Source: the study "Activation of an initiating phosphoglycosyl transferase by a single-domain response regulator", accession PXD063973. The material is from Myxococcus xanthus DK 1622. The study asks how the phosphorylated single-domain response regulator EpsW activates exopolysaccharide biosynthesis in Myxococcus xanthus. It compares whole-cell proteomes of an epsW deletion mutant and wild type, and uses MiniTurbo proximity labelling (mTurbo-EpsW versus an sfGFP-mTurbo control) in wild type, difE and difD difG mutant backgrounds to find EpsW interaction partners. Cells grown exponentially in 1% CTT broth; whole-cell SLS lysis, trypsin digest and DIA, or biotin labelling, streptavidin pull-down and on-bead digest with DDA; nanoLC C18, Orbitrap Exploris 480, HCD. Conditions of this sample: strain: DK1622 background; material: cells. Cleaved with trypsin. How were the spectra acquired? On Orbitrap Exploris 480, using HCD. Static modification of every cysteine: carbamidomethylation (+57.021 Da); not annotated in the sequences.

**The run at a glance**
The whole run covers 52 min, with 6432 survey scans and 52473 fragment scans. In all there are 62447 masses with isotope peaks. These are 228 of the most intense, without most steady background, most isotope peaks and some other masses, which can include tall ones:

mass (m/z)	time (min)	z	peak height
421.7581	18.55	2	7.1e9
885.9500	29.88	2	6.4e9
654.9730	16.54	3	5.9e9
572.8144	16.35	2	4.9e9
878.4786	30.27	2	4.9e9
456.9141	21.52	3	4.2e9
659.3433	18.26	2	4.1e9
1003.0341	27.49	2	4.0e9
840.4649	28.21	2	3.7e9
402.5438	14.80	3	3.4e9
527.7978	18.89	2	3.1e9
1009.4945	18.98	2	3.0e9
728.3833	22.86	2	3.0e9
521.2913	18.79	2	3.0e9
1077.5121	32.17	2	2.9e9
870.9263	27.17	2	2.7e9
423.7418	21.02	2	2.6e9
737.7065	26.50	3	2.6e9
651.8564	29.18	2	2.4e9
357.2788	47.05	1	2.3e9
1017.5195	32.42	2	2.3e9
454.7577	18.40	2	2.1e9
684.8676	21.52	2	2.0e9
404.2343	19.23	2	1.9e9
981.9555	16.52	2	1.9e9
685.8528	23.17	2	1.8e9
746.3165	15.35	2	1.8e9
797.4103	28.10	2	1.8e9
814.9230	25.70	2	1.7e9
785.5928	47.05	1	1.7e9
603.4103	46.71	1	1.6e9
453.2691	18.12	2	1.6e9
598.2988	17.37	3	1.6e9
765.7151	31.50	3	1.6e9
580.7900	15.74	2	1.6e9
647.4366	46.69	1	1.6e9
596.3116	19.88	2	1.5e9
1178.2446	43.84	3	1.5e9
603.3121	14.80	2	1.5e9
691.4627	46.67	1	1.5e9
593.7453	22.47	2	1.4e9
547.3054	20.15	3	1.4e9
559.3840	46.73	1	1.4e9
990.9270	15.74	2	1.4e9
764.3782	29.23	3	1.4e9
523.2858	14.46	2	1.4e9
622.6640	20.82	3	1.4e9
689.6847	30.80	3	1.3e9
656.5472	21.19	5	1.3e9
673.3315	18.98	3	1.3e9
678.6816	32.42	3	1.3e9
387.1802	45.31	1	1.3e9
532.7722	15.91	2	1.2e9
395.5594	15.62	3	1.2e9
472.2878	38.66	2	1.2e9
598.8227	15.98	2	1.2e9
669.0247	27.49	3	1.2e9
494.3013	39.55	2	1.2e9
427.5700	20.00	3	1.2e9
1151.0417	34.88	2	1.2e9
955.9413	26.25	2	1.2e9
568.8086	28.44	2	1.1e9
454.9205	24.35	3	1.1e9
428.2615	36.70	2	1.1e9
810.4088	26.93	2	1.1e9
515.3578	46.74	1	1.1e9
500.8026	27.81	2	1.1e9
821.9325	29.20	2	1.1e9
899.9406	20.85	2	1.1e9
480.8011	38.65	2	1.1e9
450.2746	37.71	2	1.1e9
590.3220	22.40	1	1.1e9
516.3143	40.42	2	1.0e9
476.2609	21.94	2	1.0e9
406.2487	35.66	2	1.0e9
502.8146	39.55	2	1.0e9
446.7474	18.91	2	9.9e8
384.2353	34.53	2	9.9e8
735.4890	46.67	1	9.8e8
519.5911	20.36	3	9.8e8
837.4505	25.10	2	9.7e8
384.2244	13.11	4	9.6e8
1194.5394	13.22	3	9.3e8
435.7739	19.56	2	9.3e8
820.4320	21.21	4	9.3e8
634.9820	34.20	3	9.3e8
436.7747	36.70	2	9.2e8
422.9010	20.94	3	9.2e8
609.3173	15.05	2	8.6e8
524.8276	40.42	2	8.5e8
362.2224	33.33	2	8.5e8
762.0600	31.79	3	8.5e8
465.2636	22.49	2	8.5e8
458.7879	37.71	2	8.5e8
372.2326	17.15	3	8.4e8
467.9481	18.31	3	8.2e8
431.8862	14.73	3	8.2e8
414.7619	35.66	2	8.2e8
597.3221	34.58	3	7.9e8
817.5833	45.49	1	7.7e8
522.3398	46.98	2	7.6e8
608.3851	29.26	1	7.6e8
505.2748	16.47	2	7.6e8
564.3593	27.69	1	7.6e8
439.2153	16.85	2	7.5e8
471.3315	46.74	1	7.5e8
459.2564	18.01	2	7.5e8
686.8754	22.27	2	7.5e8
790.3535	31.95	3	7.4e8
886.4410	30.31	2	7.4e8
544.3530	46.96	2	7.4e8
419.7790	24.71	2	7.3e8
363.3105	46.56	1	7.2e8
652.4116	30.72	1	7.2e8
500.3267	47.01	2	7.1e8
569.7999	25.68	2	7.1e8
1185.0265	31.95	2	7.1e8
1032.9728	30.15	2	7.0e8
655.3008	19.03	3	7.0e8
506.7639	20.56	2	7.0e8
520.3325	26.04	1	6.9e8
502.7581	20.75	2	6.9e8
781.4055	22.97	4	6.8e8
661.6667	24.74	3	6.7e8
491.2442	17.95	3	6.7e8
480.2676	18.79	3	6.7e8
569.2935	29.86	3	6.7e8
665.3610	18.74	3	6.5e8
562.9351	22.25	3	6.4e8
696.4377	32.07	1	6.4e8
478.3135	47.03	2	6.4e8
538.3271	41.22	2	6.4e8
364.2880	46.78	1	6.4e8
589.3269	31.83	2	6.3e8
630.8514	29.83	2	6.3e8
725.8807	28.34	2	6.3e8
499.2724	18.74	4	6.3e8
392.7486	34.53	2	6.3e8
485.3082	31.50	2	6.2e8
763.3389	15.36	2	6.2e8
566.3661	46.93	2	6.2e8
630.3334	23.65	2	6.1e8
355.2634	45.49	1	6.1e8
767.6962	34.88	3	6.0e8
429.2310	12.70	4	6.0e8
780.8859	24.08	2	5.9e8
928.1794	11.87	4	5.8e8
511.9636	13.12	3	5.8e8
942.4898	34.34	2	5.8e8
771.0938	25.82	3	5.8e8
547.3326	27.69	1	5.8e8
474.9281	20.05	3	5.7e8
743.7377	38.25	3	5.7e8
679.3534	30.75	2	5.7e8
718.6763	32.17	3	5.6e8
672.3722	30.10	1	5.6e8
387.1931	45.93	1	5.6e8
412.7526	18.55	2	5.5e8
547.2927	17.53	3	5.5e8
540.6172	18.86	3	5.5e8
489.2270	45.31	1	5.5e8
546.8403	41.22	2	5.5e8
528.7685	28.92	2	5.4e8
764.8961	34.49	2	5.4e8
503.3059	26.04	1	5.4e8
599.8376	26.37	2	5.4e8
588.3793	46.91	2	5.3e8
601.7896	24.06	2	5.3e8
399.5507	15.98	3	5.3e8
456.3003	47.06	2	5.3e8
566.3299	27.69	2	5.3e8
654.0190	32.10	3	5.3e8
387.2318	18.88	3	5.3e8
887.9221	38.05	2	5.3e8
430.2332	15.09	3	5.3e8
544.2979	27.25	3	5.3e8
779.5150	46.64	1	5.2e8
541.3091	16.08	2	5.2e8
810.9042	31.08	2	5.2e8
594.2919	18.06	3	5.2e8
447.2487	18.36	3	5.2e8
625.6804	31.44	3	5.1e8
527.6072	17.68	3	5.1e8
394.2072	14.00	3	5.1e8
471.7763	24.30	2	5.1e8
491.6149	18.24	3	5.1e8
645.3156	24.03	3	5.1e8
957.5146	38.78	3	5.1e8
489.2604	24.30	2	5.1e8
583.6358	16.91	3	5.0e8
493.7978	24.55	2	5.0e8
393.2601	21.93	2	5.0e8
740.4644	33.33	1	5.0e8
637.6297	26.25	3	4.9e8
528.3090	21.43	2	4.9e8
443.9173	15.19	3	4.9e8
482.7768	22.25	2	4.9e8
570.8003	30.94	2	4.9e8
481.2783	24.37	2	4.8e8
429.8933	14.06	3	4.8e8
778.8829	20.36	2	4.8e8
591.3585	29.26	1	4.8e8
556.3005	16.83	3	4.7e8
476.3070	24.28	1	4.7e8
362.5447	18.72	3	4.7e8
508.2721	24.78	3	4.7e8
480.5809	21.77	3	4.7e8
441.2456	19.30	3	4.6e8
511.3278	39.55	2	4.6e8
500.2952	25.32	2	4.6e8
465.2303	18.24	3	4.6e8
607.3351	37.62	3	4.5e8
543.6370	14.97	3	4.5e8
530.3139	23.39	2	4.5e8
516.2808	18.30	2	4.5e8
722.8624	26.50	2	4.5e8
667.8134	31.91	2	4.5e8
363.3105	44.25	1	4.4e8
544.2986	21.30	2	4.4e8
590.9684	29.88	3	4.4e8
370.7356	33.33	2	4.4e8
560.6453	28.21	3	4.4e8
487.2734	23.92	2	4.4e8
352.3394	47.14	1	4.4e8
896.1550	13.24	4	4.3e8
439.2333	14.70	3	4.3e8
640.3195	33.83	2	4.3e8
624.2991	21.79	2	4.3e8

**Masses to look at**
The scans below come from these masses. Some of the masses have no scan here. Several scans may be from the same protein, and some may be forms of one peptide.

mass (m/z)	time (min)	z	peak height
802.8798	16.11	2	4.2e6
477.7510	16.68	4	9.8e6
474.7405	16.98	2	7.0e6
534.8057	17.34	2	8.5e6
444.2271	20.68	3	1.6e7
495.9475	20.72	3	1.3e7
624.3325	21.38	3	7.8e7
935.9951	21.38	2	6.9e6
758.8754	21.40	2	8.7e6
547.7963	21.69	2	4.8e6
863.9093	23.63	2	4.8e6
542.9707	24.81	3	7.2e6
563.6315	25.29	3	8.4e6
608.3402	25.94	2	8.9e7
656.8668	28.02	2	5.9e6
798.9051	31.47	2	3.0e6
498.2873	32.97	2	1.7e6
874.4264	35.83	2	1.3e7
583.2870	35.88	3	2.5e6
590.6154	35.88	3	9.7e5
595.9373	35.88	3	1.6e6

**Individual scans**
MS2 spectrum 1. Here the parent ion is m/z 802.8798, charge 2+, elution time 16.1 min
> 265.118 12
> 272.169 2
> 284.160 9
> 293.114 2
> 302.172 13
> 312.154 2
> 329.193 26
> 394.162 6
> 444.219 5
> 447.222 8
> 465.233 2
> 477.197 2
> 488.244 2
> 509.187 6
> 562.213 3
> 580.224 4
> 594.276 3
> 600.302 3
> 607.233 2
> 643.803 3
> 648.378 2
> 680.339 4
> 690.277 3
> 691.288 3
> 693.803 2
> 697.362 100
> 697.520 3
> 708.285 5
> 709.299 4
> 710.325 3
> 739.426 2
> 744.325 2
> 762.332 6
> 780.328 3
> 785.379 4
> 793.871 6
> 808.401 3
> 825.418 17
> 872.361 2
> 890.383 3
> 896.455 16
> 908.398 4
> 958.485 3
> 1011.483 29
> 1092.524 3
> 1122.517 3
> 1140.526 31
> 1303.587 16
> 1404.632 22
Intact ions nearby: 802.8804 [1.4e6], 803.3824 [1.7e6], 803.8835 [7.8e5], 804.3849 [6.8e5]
Identified fragments:
y2+	272.169
y3+	329.193
y4+	444.219
y6+	600.302
y7+	697.362
y8+	825.418
y9+	896.455
y10+	1011.483
y11+	1140.526
y12+	1303.587
y13+	1404.632
b3+	302.172
b4+	465.233
b5+	594.276
b6+	709.299
b8+	908.398
y7-NH3+	680.339
y8-NH3+	808.401
y11-H2O+	1122.517
b3-H2O+	284.160
b4-H2O+	447.222
b6-H2O+	691.288
b7-H2O+	762.332
b8-H2O+	890.383
precursor-H2O++	793.871
int(TY)	265.118
int(YE)	293.114
int(TYE)	394.162
int(TYED)	509.187
Best hit: TVTYEDAQPGVDGPR (very strong, 99%)
Source protein: histidine kinase (todK, Q1CX03)

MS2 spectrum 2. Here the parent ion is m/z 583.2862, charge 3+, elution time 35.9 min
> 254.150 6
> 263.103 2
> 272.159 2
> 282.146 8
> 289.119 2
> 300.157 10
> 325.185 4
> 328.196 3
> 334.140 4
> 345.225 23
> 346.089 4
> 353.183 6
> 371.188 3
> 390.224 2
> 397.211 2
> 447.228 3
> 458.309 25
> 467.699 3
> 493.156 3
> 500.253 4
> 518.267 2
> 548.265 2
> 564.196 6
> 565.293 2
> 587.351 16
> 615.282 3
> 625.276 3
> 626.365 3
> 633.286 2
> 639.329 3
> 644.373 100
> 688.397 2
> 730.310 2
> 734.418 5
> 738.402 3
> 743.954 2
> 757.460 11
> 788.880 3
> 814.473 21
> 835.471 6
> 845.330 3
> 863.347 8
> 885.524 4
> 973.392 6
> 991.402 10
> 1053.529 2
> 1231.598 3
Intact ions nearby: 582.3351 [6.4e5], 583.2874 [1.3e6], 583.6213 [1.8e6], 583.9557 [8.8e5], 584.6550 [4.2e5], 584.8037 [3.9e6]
Identified fragments:
y3+	345.225
y4+	458.309
y5+	587.351
y6+	644.373
y7+	757.460
y8+	814.473
y9+	885.524
b3+	300.157
b4+	371.188
b5+	518.267
b6+	633.286
b8+	863.347
b10+	991.402
y3-NH3+	328.196
y6-H2O+	626.365
b3-H2O+	282.146
b4-H2O+	353.183
b5-H2O+	500.253
b6-H2O+	615.282
b7-H2O+	730.310
b8-H2O+	845.330
b10-H2O+	973.392
a3+	272.159
int(FD)	263.103
int(AFD)	334.140
int(DDD)	346.089
int(IAFD)	447.228
int(FDDD)	493.156
Best hit: EGIAFDDDAGLGELLGR (very strong, 99%)
Source protein: Cytidylate kinase (cmk, Q1D557)

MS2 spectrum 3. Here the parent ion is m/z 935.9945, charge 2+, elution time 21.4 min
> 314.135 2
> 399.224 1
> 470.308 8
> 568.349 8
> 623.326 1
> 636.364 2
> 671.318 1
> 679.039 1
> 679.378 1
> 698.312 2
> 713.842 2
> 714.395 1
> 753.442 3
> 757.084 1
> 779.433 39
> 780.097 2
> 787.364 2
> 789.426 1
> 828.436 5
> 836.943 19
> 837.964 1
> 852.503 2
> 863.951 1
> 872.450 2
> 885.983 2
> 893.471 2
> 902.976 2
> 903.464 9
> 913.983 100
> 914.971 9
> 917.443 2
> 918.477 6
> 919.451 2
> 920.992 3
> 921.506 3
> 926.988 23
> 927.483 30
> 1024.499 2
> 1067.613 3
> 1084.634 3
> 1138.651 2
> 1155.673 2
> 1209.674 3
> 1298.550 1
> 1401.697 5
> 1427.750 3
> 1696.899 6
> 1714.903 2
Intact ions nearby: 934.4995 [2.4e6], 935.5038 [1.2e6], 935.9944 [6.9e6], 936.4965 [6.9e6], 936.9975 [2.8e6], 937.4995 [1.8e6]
Identified fragments:
y4+	470.308
y10+	1084.634
y11+	1155.673
y13++	679.378
y15++	779.433
y16++	836.943
b3+	314.135
b8+	787.364
b14+	1401.697
b17+	1696.899
y7-NH3+	753.442
y8-NH3+	852.503
y10-NH3+	1067.613
y11-NH3+	1138.651
y12-NH3+	1209.674
y14-NH3+	1427.750
y16-NH3++	828.436
b7-H2O+	698.312
precursor-H2O++	926.988
precursor-NH3++	927.483
Best hit: TPDISMAASQVSGRPVVR (strong, 90%)
Source protein: Cytidylate kinase (cmk, Q1D557)

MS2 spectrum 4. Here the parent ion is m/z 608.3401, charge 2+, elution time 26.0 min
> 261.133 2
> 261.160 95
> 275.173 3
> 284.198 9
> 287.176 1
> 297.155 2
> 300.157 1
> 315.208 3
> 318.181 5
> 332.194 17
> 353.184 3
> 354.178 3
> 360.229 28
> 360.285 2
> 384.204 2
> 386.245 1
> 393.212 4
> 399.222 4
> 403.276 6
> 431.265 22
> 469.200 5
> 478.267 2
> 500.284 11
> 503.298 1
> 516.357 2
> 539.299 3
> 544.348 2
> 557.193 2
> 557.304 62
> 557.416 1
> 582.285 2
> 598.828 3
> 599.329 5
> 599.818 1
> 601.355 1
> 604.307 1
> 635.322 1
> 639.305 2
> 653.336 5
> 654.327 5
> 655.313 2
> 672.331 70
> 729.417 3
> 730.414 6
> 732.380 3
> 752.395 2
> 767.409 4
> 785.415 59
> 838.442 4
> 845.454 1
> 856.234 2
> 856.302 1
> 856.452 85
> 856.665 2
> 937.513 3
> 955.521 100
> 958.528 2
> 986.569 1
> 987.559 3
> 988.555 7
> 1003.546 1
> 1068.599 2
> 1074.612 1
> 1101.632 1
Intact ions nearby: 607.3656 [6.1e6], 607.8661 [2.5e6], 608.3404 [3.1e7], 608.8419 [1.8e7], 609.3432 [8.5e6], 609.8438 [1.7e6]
Identified fragments:
y3+	275.173
y4+	332.194
y6+	500.284
y7+	557.304
y8+	672.331
y9+	785.415
y9++	393.212
y10+	856.452
y11+	955.521
y11++	478.267
y12+	1068.599
b2+	261.160
b3+	360.229
b4+	431.265
b5+	544.348
y8-H2O+	654.327
y9-H2O+	767.409
y9-H2O++	384.204
y10-H2O+	838.442
y11-H2O+	937.513
a5+	516.357
precursor-H2O++	599.329
int(IVA)	284.198
int(PAGA)	297.155
int(AID)	300.157
int(PAGAG)	354.178
int(VAID)	399.222
Best hit: FIVAIDGPAGAGK (very strong, 99%)
Source protein: Cytidylate kinase (cmk, Q1D557)

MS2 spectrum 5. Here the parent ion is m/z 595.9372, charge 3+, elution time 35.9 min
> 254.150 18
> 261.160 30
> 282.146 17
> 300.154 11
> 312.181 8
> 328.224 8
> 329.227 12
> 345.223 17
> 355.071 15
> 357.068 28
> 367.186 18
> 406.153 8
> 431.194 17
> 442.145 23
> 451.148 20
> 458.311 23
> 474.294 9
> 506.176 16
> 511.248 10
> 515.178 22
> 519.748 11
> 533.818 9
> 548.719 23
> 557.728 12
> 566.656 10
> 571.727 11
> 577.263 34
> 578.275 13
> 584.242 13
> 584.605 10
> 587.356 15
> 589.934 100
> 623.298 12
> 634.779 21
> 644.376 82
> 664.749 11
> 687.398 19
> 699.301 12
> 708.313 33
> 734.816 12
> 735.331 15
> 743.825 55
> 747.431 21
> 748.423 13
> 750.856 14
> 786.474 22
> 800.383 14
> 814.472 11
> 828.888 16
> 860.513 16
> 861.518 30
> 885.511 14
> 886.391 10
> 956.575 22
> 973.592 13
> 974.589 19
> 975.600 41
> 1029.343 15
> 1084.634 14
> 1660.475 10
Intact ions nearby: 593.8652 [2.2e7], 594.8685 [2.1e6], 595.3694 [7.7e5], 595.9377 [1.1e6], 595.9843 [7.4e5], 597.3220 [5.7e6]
Compared with scan 2, the neutral mass is about 37.95 Da heavier. Recurring here: that scan's b3+, y3+, y4+, y5+, y6+, y8+ and y9+. Shifted by that mass: that scan's b10+ to 1029.343.
Identified fragments:
y3+	345.223
y4+	458.311
y5+	587.356
y6+	644.376
y8+	814.472
y9+	885.511
y10++	519.748
y11++	577.263
y12++	634.779
y13++	708.313
y14++	743.825
y15++	800.383
y16++	828.888
b3+	300.154
b10+	1029.343
y13-H2O++	699.301
y14-H2O++	734.816
b3-H2O+	282.146
precursor-H2O+++	589.934
Best hit: EGIAFDDDAGLGELLGR with a calcium ion in place of two protons (+37.947 Da) (unlocalised) (strong, 90%)
Source protein: Cytidylate kinase (cmk, Q1D557)

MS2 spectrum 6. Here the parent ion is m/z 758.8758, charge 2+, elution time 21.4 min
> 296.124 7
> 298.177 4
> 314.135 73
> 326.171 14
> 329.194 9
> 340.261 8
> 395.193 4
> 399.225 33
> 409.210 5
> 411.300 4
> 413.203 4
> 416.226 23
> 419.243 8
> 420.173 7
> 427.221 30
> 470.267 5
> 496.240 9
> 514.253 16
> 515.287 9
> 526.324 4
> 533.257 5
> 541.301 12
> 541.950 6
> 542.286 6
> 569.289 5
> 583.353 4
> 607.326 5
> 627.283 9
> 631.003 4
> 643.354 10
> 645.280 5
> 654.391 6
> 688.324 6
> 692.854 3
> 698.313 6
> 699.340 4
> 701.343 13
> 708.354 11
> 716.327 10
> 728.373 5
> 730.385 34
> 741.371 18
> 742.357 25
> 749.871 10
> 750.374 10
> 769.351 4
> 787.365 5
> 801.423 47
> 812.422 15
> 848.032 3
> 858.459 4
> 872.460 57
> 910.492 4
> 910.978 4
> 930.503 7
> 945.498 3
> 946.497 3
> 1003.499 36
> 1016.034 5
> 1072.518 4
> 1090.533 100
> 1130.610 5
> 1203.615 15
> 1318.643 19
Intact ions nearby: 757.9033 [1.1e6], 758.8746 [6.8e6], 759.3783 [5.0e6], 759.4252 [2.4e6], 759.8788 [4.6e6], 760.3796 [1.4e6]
Relative to scan 3, this peptide measures about 354.24 Da lighter. The two peak together, so the shorter may have broken off the longer in the ion source. The peaks in common include scan 3's b3+ and b8+. Moved by the same mass: that scan's y10+ to 730.385 (y7+ here), y11+ to 801.423 (y8+ here).
Identified fragments:
y3+	329.194
y4+	416.226
y6+	643.354
y7+	730.385
y8+	801.423
y9+	872.460
y10+	1003.499
y11+	1090.533
y12+	1203.615
y13+	1318.643
y14++	708.354
b3+	314.135
b4+	427.221
b5+	514.253
b7+	716.327
b8+	787.365
b14++	701.343
y11-H2O+	1072.518
y14-H2O++	699.340
b3-H2O+	296.124
b4-H2O+	409.210
b5-H2O+	496.240
b6-H2O+	627.283
b7-H2O+	698.313
b8-H2O+	769.351
a4+	399.225
precursor-H2O++	749.871
int(PDI)	326.171
int(PDIS)	413.203
precursor-H2O++ 13C	750.374
Best hit: TPDISMAASQVSGRP (very strong, 99%)
Source protein: Cytidylate kinase (cmk, Q1D557)

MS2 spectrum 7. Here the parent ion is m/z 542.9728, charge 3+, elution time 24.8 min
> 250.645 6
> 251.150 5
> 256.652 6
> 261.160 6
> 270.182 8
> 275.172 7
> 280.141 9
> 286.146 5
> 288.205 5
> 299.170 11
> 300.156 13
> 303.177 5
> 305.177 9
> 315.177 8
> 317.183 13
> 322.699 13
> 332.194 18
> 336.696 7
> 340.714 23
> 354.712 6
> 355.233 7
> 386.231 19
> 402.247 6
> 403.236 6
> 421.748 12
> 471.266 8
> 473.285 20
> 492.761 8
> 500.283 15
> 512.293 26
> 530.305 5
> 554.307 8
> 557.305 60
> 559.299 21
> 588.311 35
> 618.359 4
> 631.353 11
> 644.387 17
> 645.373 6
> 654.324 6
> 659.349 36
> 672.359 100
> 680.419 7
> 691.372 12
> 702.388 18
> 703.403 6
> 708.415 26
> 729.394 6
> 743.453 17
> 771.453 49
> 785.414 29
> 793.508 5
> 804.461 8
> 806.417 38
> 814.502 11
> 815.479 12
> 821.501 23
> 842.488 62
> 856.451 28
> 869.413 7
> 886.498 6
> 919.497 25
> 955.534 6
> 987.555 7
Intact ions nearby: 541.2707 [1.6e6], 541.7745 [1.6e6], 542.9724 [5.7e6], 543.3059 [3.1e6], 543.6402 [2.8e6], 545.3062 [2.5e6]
Relative to scan 4, the neutral mass is about 411.23 Da heavier. The peaks in common include scan 4's y3+, y4+, y6+, y7+, y9+, y10+ and y11+. Moved by the same mass: scan 4's b3+ to 771.453 (b7+ here), b4+ to 842.488 (b8+ here).
Identified fragments:
y3+	275.172
y4+	332.194
y5+	403.236
y6+	500.283
y6++	250.645
y7+	557.305
y9+	785.414
y10+	856.451
y11+	955.534
b3+	315.177
b5+	559.299
b6++	336.696
b7+	771.453
b7++	386.231
b8+	842.488
b8++	421.748
y8-H2O+	654.324
a7+	743.453
int(AID)	300.156
Best hit: SARPFIVAIDGPAGAGK (very strong, 99%)
Source protein: Cytidylate kinase (cmk, Q1D557)

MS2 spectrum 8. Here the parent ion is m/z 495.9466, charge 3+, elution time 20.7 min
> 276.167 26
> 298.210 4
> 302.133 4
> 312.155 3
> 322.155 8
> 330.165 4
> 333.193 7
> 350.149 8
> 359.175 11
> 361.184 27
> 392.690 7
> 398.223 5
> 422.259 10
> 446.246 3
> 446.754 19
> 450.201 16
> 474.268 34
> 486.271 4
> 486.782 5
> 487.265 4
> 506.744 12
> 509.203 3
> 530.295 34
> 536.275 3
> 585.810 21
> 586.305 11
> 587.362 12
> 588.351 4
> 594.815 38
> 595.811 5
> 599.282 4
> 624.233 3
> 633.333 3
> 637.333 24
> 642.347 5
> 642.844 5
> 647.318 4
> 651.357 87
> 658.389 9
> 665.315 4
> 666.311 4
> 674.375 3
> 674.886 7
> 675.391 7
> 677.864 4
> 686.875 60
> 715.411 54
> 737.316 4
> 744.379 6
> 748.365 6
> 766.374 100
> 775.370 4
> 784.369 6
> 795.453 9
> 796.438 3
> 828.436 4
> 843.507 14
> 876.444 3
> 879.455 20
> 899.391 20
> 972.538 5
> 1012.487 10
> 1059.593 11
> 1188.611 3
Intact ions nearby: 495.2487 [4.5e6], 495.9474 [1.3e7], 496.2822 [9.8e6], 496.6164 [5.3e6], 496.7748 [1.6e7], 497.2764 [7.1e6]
Identified fragments:
y3+	361.184
y4+	474.268
y6+	658.389
y7+	715.411
y8+	843.507
y8++	422.259
y9+	972.538
y9++	486.782
y10+	1059.593
y10++	530.295
y11+	1188.611
y11++	594.815
y12++	651.357
y13++	686.875
b3+	298.210
y11-H2O++	585.810
y11-NH3++	586.305
y12-H2O++	642.347
y12-NH3++	642.844
y13-H2O++	677.864
int(LES-H2O)	312.155
int(LES)	330.165
Best hit: LALESEKGAILEGR (very strong, 99%)
Source protein: Cytidylate kinase (cmk, Q1D557)

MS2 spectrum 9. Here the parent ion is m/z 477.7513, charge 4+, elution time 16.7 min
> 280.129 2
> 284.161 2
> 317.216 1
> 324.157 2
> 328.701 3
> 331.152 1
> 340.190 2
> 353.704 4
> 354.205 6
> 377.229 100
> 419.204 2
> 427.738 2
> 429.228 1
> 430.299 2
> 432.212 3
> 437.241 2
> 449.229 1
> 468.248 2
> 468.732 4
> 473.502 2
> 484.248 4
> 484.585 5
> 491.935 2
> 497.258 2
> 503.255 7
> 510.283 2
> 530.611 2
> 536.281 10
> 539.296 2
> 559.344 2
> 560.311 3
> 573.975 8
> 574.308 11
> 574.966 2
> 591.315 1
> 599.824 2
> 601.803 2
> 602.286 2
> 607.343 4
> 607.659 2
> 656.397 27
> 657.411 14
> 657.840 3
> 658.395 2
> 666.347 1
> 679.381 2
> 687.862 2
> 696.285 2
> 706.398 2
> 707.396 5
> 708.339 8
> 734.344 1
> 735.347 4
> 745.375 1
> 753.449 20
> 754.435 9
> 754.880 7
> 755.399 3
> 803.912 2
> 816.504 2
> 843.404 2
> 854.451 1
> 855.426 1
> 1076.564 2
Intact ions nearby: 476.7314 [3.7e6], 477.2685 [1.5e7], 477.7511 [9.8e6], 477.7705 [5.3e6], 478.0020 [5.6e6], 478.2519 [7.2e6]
Identified fragments: none
Best hit: no peptide assigned

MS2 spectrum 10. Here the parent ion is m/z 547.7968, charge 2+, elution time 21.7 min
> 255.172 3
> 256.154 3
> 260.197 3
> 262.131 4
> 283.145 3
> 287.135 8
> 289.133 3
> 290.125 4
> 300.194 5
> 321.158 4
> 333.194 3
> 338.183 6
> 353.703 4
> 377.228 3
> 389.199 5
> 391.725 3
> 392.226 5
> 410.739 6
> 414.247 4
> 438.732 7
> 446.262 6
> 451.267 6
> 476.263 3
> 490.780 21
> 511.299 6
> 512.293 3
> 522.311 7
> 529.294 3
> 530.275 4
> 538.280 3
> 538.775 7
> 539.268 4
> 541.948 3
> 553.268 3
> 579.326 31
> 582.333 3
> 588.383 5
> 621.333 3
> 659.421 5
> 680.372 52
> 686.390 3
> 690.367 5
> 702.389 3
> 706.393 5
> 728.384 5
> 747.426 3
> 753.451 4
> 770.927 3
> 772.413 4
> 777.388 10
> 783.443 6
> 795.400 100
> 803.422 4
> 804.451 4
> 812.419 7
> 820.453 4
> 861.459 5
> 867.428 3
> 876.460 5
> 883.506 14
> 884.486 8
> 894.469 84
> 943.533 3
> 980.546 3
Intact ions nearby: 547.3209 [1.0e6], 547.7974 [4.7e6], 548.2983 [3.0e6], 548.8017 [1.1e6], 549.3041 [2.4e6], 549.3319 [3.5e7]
Identified fragments:
y2+	338.183
y3+	451.267
y5+	579.326
y6+	680.372
y7+	795.400
y8+	894.469
b3+	300.194
y2-NH3+	321.158
y7-H2O+	777.388
y7-H2O++	389.199
y8-H2O+	876.460
y8-H2O++	438.732
Best hit: SLVDTGAIYR (very strong, 99%)
Source protein: Cytidylate kinase (cmk, Q1D557)

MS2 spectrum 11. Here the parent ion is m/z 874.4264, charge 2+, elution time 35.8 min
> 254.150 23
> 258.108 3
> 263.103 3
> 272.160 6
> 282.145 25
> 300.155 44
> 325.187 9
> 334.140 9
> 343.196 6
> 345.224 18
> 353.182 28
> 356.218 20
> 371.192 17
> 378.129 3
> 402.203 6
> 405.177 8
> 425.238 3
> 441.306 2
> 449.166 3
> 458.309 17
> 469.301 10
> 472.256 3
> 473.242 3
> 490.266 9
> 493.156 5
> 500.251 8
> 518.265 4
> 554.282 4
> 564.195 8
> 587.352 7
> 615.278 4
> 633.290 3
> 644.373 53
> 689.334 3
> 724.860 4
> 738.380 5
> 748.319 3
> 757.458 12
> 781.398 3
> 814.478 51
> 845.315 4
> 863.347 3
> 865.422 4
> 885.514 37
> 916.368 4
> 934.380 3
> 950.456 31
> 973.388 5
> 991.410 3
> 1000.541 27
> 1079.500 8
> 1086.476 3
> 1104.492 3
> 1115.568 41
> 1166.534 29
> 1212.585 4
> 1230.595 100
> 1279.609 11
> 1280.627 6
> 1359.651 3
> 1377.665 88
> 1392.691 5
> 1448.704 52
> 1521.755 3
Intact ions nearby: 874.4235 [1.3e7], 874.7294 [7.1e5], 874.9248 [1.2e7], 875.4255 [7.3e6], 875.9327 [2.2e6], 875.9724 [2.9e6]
Same neutral mass as scan 2, in a different charge state and at about the same time. Recurring here: that scan's b10+, y3+, y4+, y5+, y6+, y7+, y8+ and y9+.
Identified fragments:
y3+	345.224
y4+	458.309
y5+	587.352
y6+	644.373
y7+	757.458
y8+	814.478
y9+	885.514
y10+	1000.541
y11+	1115.568
y12+	1230.595
y13+	1377.665
y13++	689.334
y14+	1448.704
y14++	724.860
y15++	781.398
b3+	300.155
b4+	371.192
b5+	518.265
b6+	633.290
b7+	748.319
b8+	863.347
b9+	934.380
b10+	991.410
b11+	1104.492
y12-H2O+	1212.585
y13-H2O+	1359.651
b3-H2O+	282.145
b4-H2O+	353.182
b5-H2O+	500.251
b6-H2O+	615.278
b9-H2O+	916.368
b10-H2O+	973.388
b11-H2O+	1086.476
a3+	272.160
a4+	343.196
a5+	490.266
precursor-H2O++	865.422
int(FD)	263.103
int(AFD)	334.140
int(ELL)	356.218
int(FDD)	378.129
int(AFDD)	449.166
int(FDDD)	493.156
Best hit: EGIAFDDDAGLGELLGR (very strong, 99%)
Source protein: Cytidylate kinase (cmk, Q1D557)

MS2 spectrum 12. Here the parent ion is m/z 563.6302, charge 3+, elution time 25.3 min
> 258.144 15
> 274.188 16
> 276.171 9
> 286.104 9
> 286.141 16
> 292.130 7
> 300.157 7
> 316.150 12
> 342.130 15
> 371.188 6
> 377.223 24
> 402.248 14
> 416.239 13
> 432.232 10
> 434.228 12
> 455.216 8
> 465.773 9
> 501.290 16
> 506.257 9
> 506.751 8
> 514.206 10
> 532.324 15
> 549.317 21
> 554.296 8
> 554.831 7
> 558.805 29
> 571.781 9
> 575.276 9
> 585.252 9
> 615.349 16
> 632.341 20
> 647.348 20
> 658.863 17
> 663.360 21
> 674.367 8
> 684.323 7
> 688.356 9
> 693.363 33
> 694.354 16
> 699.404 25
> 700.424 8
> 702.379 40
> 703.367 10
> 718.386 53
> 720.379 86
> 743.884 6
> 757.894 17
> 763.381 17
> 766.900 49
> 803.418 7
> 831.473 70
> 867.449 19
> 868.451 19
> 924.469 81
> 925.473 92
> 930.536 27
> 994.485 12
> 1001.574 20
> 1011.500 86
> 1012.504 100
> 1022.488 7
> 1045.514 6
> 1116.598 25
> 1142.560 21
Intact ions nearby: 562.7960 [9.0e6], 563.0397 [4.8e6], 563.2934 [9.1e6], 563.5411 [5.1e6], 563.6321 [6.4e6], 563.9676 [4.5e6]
Identified fragments:
y4+	532.324
y5+	647.348
y6+	718.386
y7+	831.473
y7++	416.239
y8+	930.536
y8++	465.773
y9+	1001.574
y9++	501.290
y10+	1116.598
y10++	558.805
y11++	615.349
y12++	658.863
y13++	702.379
y14++	766.900
b3+	286.141
b15++	757.894
a3+	258.144
int(LDA)	300.157
int(VES)	316.150
Best hit: GVESSLDAVLADQTKR (very strong, 99%)
Source protein: Cytidylate kinase (cmk, Q1D557)
Likely co-fragmented peptide: ISGFGNFQVR (2+), giving y2+ 274.188, y3+ 402.248, y4+ 549.317, y5+ 663.360, y6+ 720.379, y7+ 867.449, y8+ 924.469, y9+ 1011.500

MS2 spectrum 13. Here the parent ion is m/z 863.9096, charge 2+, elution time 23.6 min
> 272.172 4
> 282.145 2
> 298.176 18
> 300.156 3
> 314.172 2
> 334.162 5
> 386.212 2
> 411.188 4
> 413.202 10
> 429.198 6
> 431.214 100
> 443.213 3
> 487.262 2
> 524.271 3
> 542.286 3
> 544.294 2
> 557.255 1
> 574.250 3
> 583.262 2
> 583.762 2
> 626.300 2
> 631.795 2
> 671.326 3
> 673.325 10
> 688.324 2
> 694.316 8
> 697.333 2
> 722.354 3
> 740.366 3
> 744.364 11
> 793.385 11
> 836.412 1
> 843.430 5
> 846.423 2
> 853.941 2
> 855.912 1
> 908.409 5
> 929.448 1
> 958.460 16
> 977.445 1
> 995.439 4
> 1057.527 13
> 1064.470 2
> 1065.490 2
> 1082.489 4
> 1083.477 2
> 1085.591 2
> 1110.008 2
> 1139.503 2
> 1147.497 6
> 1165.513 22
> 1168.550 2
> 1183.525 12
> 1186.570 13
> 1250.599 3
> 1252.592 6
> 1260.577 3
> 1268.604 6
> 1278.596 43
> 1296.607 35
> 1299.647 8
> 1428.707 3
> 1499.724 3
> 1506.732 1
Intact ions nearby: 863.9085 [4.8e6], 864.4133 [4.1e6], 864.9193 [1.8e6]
Identified fragments:
y3+	334.162
y4+	431.214
y5+	544.294
b6+	557.255
b7+	694.316
b8+	793.385
b9+	908.409
b10+	995.439
b11+	1082.489
b12+	1183.525
b13+	1296.607
b14++	697.333
b15+	1506.732
y4-H2O+	413.202
b10-H2O+	977.445
b11-H2O+	1064.470
b12-H2O+	1165.513
b12-H2O++	583.262
b13-H2O+	1278.596
b14-H2O++	688.324
a13+	1268.604
int(PLS)	298.176
b12-H2O++ 13C	583.762
Best hit: AAEDAVHVDSSTIPLSD (very strong, 99%)
Source protein: Cytidylate kinase (cmk, Q1D557)

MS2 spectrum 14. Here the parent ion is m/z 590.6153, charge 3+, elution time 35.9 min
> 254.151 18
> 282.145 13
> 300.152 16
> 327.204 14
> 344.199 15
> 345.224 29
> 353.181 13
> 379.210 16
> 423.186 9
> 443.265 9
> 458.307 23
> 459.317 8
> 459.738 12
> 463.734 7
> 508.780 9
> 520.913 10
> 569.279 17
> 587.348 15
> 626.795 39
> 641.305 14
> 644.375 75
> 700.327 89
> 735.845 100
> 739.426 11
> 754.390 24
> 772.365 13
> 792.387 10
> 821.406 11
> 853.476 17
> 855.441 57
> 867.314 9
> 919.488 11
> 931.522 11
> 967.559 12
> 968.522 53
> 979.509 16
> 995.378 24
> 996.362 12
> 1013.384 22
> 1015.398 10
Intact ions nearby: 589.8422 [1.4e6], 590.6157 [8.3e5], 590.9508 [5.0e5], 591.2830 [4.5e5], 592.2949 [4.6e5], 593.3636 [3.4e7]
Compared with scan 11, this peptide measures about 21.99 Da heavier. Shared peaks include scan 11's b3+, y3+, y4+, y5+ and y6+. Moved by the same mass, divided by the ion's charge: that scan's b10+ to 1013.384, y13++ to 700.327, y14++ to 735.845, y15++ to 792.387.
Identified fragments:
y3+	345.224
y4+	458.307
y5+	587.348
y6+	644.375
y9++	443.265
y11++	569.279
y12++	626.795
y13++	700.327
y14++	735.845
y15++	792.387
b3+	300.152
b10+	1013.384
b3-H2O+	282.145
b4-H2O+	353.181
b8-H2O+	867.314
b10-H2O+	995.378
Best hit: EGIAFDDDAGLGELLGR plus a sodium ion in place of a proton (+21.982 Da), site not determined (strong, 90%)
Source protein: Cytidylate kinase (cmk, Q1D557)

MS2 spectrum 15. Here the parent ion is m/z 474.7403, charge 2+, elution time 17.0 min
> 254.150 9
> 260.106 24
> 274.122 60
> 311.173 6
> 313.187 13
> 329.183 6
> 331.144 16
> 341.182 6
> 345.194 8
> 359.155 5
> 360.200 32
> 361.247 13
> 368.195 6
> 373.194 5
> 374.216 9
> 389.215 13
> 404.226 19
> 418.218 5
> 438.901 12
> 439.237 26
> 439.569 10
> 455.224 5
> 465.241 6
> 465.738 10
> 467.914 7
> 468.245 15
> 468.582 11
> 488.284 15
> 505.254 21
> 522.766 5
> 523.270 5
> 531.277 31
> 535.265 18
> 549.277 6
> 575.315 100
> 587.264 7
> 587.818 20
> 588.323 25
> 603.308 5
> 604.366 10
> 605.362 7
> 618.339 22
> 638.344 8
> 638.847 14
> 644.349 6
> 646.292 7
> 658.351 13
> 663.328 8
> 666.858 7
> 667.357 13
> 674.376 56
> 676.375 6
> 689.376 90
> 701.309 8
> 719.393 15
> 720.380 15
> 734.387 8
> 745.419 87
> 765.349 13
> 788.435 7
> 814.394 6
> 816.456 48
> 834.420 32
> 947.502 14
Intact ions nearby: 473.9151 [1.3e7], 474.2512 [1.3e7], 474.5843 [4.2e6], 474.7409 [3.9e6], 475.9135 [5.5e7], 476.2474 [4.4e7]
Identified fragments:
y3+	374.216
y4+	505.254
y5+	618.339
y6+	689.376
y6++	345.194
y7+	788.435
b2+	260.106
b3+	331.144
precursor-H2O++	465.738
Best hit: CVALMAQR (very strong, 99%)
Source protein: Cytidylate kinase (cmk, Q1D557)
Likely co-fragmented peptide: SGTLNLDDKDITK (3+), giving y3+ 361.247, y5+ 604.366, y6+ 719.393, y7+ 834.420, y8+ 947.502

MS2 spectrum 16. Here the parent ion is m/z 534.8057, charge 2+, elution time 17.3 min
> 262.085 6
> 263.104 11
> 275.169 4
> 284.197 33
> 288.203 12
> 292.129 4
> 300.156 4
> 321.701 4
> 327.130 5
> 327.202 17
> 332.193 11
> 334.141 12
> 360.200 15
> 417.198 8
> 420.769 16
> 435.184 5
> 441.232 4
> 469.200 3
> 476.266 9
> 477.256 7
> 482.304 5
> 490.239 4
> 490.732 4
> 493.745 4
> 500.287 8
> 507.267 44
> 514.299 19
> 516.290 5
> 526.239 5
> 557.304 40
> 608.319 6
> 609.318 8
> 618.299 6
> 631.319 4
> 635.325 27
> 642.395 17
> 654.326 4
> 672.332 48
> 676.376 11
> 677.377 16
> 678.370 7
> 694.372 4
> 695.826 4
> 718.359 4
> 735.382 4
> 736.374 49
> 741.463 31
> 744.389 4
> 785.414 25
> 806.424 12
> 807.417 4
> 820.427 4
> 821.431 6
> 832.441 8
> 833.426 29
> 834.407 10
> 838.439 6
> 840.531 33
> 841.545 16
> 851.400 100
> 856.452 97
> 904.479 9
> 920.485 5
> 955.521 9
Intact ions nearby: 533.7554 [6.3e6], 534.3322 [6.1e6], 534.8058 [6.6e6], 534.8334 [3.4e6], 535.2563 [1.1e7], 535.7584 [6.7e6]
Against scan 4, this peptide measures about 147.07 Da lighter. Recurring here: scan 4's y3+, y4+, y6+, y7+, y8+, y9+, y10+ and y11+. Moved by the same mass: scan 4's b4+ to 284.197 (b3+ here).
Identified fragments:
y3+	275.169
y4+	332.193
y6+	500.287
y7+	557.304
y8+	672.332
y9+	785.414
y10+	856.452
y11+	955.521
b3+	284.197
y8-H2O+	654.326
y10-H2O+	838.439
int(AID)	300.156
Best hit: IVAIDGPAGAGK (very strong, 99%)
Source protein: Cytidylate kinase (cmk, Q1D557)

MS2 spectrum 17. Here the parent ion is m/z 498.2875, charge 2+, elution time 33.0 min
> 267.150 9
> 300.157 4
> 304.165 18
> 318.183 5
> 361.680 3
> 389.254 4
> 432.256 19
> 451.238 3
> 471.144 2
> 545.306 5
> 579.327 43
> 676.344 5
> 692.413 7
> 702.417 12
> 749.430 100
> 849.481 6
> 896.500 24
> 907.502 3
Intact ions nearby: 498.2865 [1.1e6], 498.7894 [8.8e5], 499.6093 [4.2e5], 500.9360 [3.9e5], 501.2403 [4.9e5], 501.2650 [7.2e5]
Identified fragments:
y4+	432.256
y5+	579.327
y6+	692.413
y7+	749.430
y8+	896.500
b3+	304.165
int(FGL)	318.183
Best hit: VFGLFGISR (very strong, 99%)
Source protein: histidine kinase (todK, Q1CX03)

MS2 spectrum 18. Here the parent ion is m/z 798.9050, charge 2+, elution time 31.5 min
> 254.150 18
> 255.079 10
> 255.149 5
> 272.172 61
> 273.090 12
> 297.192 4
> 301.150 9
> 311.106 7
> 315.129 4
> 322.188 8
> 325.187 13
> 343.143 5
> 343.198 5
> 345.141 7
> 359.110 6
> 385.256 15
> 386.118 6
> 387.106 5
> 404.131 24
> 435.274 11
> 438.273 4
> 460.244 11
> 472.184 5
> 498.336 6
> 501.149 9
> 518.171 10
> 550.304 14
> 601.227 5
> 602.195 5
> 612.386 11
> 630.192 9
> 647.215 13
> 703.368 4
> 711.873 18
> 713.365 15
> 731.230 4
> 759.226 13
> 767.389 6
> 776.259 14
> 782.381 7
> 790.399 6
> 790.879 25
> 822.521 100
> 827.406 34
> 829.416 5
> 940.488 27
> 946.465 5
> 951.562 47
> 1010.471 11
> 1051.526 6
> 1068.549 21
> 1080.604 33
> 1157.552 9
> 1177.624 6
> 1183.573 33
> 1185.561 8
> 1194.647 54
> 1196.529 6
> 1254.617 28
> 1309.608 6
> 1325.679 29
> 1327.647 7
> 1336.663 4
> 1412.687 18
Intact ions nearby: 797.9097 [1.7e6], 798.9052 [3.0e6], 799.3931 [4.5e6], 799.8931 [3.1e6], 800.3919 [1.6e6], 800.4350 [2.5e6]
Identified fragments:
y2+	322.188
y3+	435.274
y4+	550.304
y5+	713.365
y6+	827.406
y7+	940.488
y8+	1068.549
y9+	1183.573
y10+	1254.617
y12+	1412.687
b4+	343.198
y8-NH3+	1051.526
b3-H2O+	254.150
b4-H2O+	325.187
precursor-NH3++	790.399
int(ADQ)	315.129
int(SAAD)	345.141
Best hit: ALSAADQLNYDLFR (very strong, 99%)
Source protein: DUF885 domain-containing protein (MXAN_2860, Q1D8F2)

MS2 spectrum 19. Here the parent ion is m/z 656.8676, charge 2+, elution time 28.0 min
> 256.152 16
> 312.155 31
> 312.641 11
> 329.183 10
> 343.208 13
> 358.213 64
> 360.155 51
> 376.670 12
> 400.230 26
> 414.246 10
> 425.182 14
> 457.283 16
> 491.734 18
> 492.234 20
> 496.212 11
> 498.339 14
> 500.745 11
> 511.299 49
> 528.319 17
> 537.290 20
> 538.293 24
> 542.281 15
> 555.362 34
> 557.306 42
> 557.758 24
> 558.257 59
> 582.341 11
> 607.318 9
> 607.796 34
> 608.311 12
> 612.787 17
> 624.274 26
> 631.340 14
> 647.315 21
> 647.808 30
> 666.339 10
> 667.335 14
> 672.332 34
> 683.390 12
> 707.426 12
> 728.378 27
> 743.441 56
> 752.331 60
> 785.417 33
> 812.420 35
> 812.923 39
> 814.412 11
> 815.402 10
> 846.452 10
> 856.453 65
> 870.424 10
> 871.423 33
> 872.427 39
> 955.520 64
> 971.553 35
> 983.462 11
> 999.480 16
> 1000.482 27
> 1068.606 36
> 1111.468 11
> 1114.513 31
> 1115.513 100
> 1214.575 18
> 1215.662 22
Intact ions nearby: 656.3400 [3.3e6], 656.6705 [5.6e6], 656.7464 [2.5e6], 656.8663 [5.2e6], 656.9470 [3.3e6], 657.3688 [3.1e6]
Relative to scan 4, the neutral mass is about 97.06 Da heavier. Shared peaks include that scan's y7+, y8+, y9+, y10+, y11+ and y12+. Shifted by that mass: scan 4's b2+ to 358.213 (b3+ here), b3+ to 457.283 (b4+ here), b4+ to 528.319 (b5+ here).
Identified fragments:
y7+	557.306
y8+	672.332
y9+	785.417
y10+	856.453
y11+	955.520
y12+	1068.606
b3+	358.213
b4+	457.283
b5+	528.319
Best hit: PFIVAIDGPAGAGK (very strong, 99%)
Source protein: Cytidylate kinase (cmk, Q1D557)

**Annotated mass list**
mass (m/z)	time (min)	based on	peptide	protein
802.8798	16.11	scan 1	TVTYEDAQPGVDGPR	todK
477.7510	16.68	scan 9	no label	-
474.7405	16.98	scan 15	CVALMAQR	cmk
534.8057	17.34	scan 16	IVAIDGPAGAGK	cmk
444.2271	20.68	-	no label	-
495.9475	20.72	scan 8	LALESEKGAILEGR	cmk
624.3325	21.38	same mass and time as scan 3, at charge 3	TPDISMAASQVSGRPVVR	cmk
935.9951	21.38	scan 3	TPDISMAASQVSGRPVVR	cmk
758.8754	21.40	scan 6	TPDISMAASQVSGRP	cmk
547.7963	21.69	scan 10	SLVDTGAIYR	cmk
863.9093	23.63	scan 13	AAEDAVHVDSSTIPLSD	cmk
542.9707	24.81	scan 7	SARPFIVAIDGPAGAGK	cmk
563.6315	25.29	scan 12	GVESSLDAVLADQTKR	cmk
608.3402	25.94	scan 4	FIVAIDGPAGAGK	cmk
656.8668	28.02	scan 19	PFIVAIDGPAGAGK	cmk
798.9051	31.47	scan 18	ALSAADQLNYDLFR	DUF885 domain-containing protein (Q1D8F2)
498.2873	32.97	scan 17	VFGLFGISR	todK
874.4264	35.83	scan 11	EGIAFDDDAGLGELLGR	cmk
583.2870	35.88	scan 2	EGIAFDDDAGLGELLGR	cmk
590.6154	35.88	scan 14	EGIAFDDDAGLGELLGR with a sodium ion in place of a proton (+21.982 Da) (unlocalised)	cmk
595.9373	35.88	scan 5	EGIAFDDDAGLGELLGR, carrying a calcium ion in place of two protons (+37.947 Da) at an undetermined site	cmk

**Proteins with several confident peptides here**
- Scans 1 and 17: 2 peptides of histidine kinase (todK, Q1CX03). These scans cover residues 209-223 and 239-247 of its 501 residues.
- Scans 2, 3, 4, 5, 6, 7, 8, 10, 11, 12, 13, 14, 15, 16 and 19: 12 peptides of Cytidylate kinase (cmk, Q1D557). These scans cover residues 2-18, 32-66, 93-110, 120-133, 168-183 and 197-213 of its 230 residues.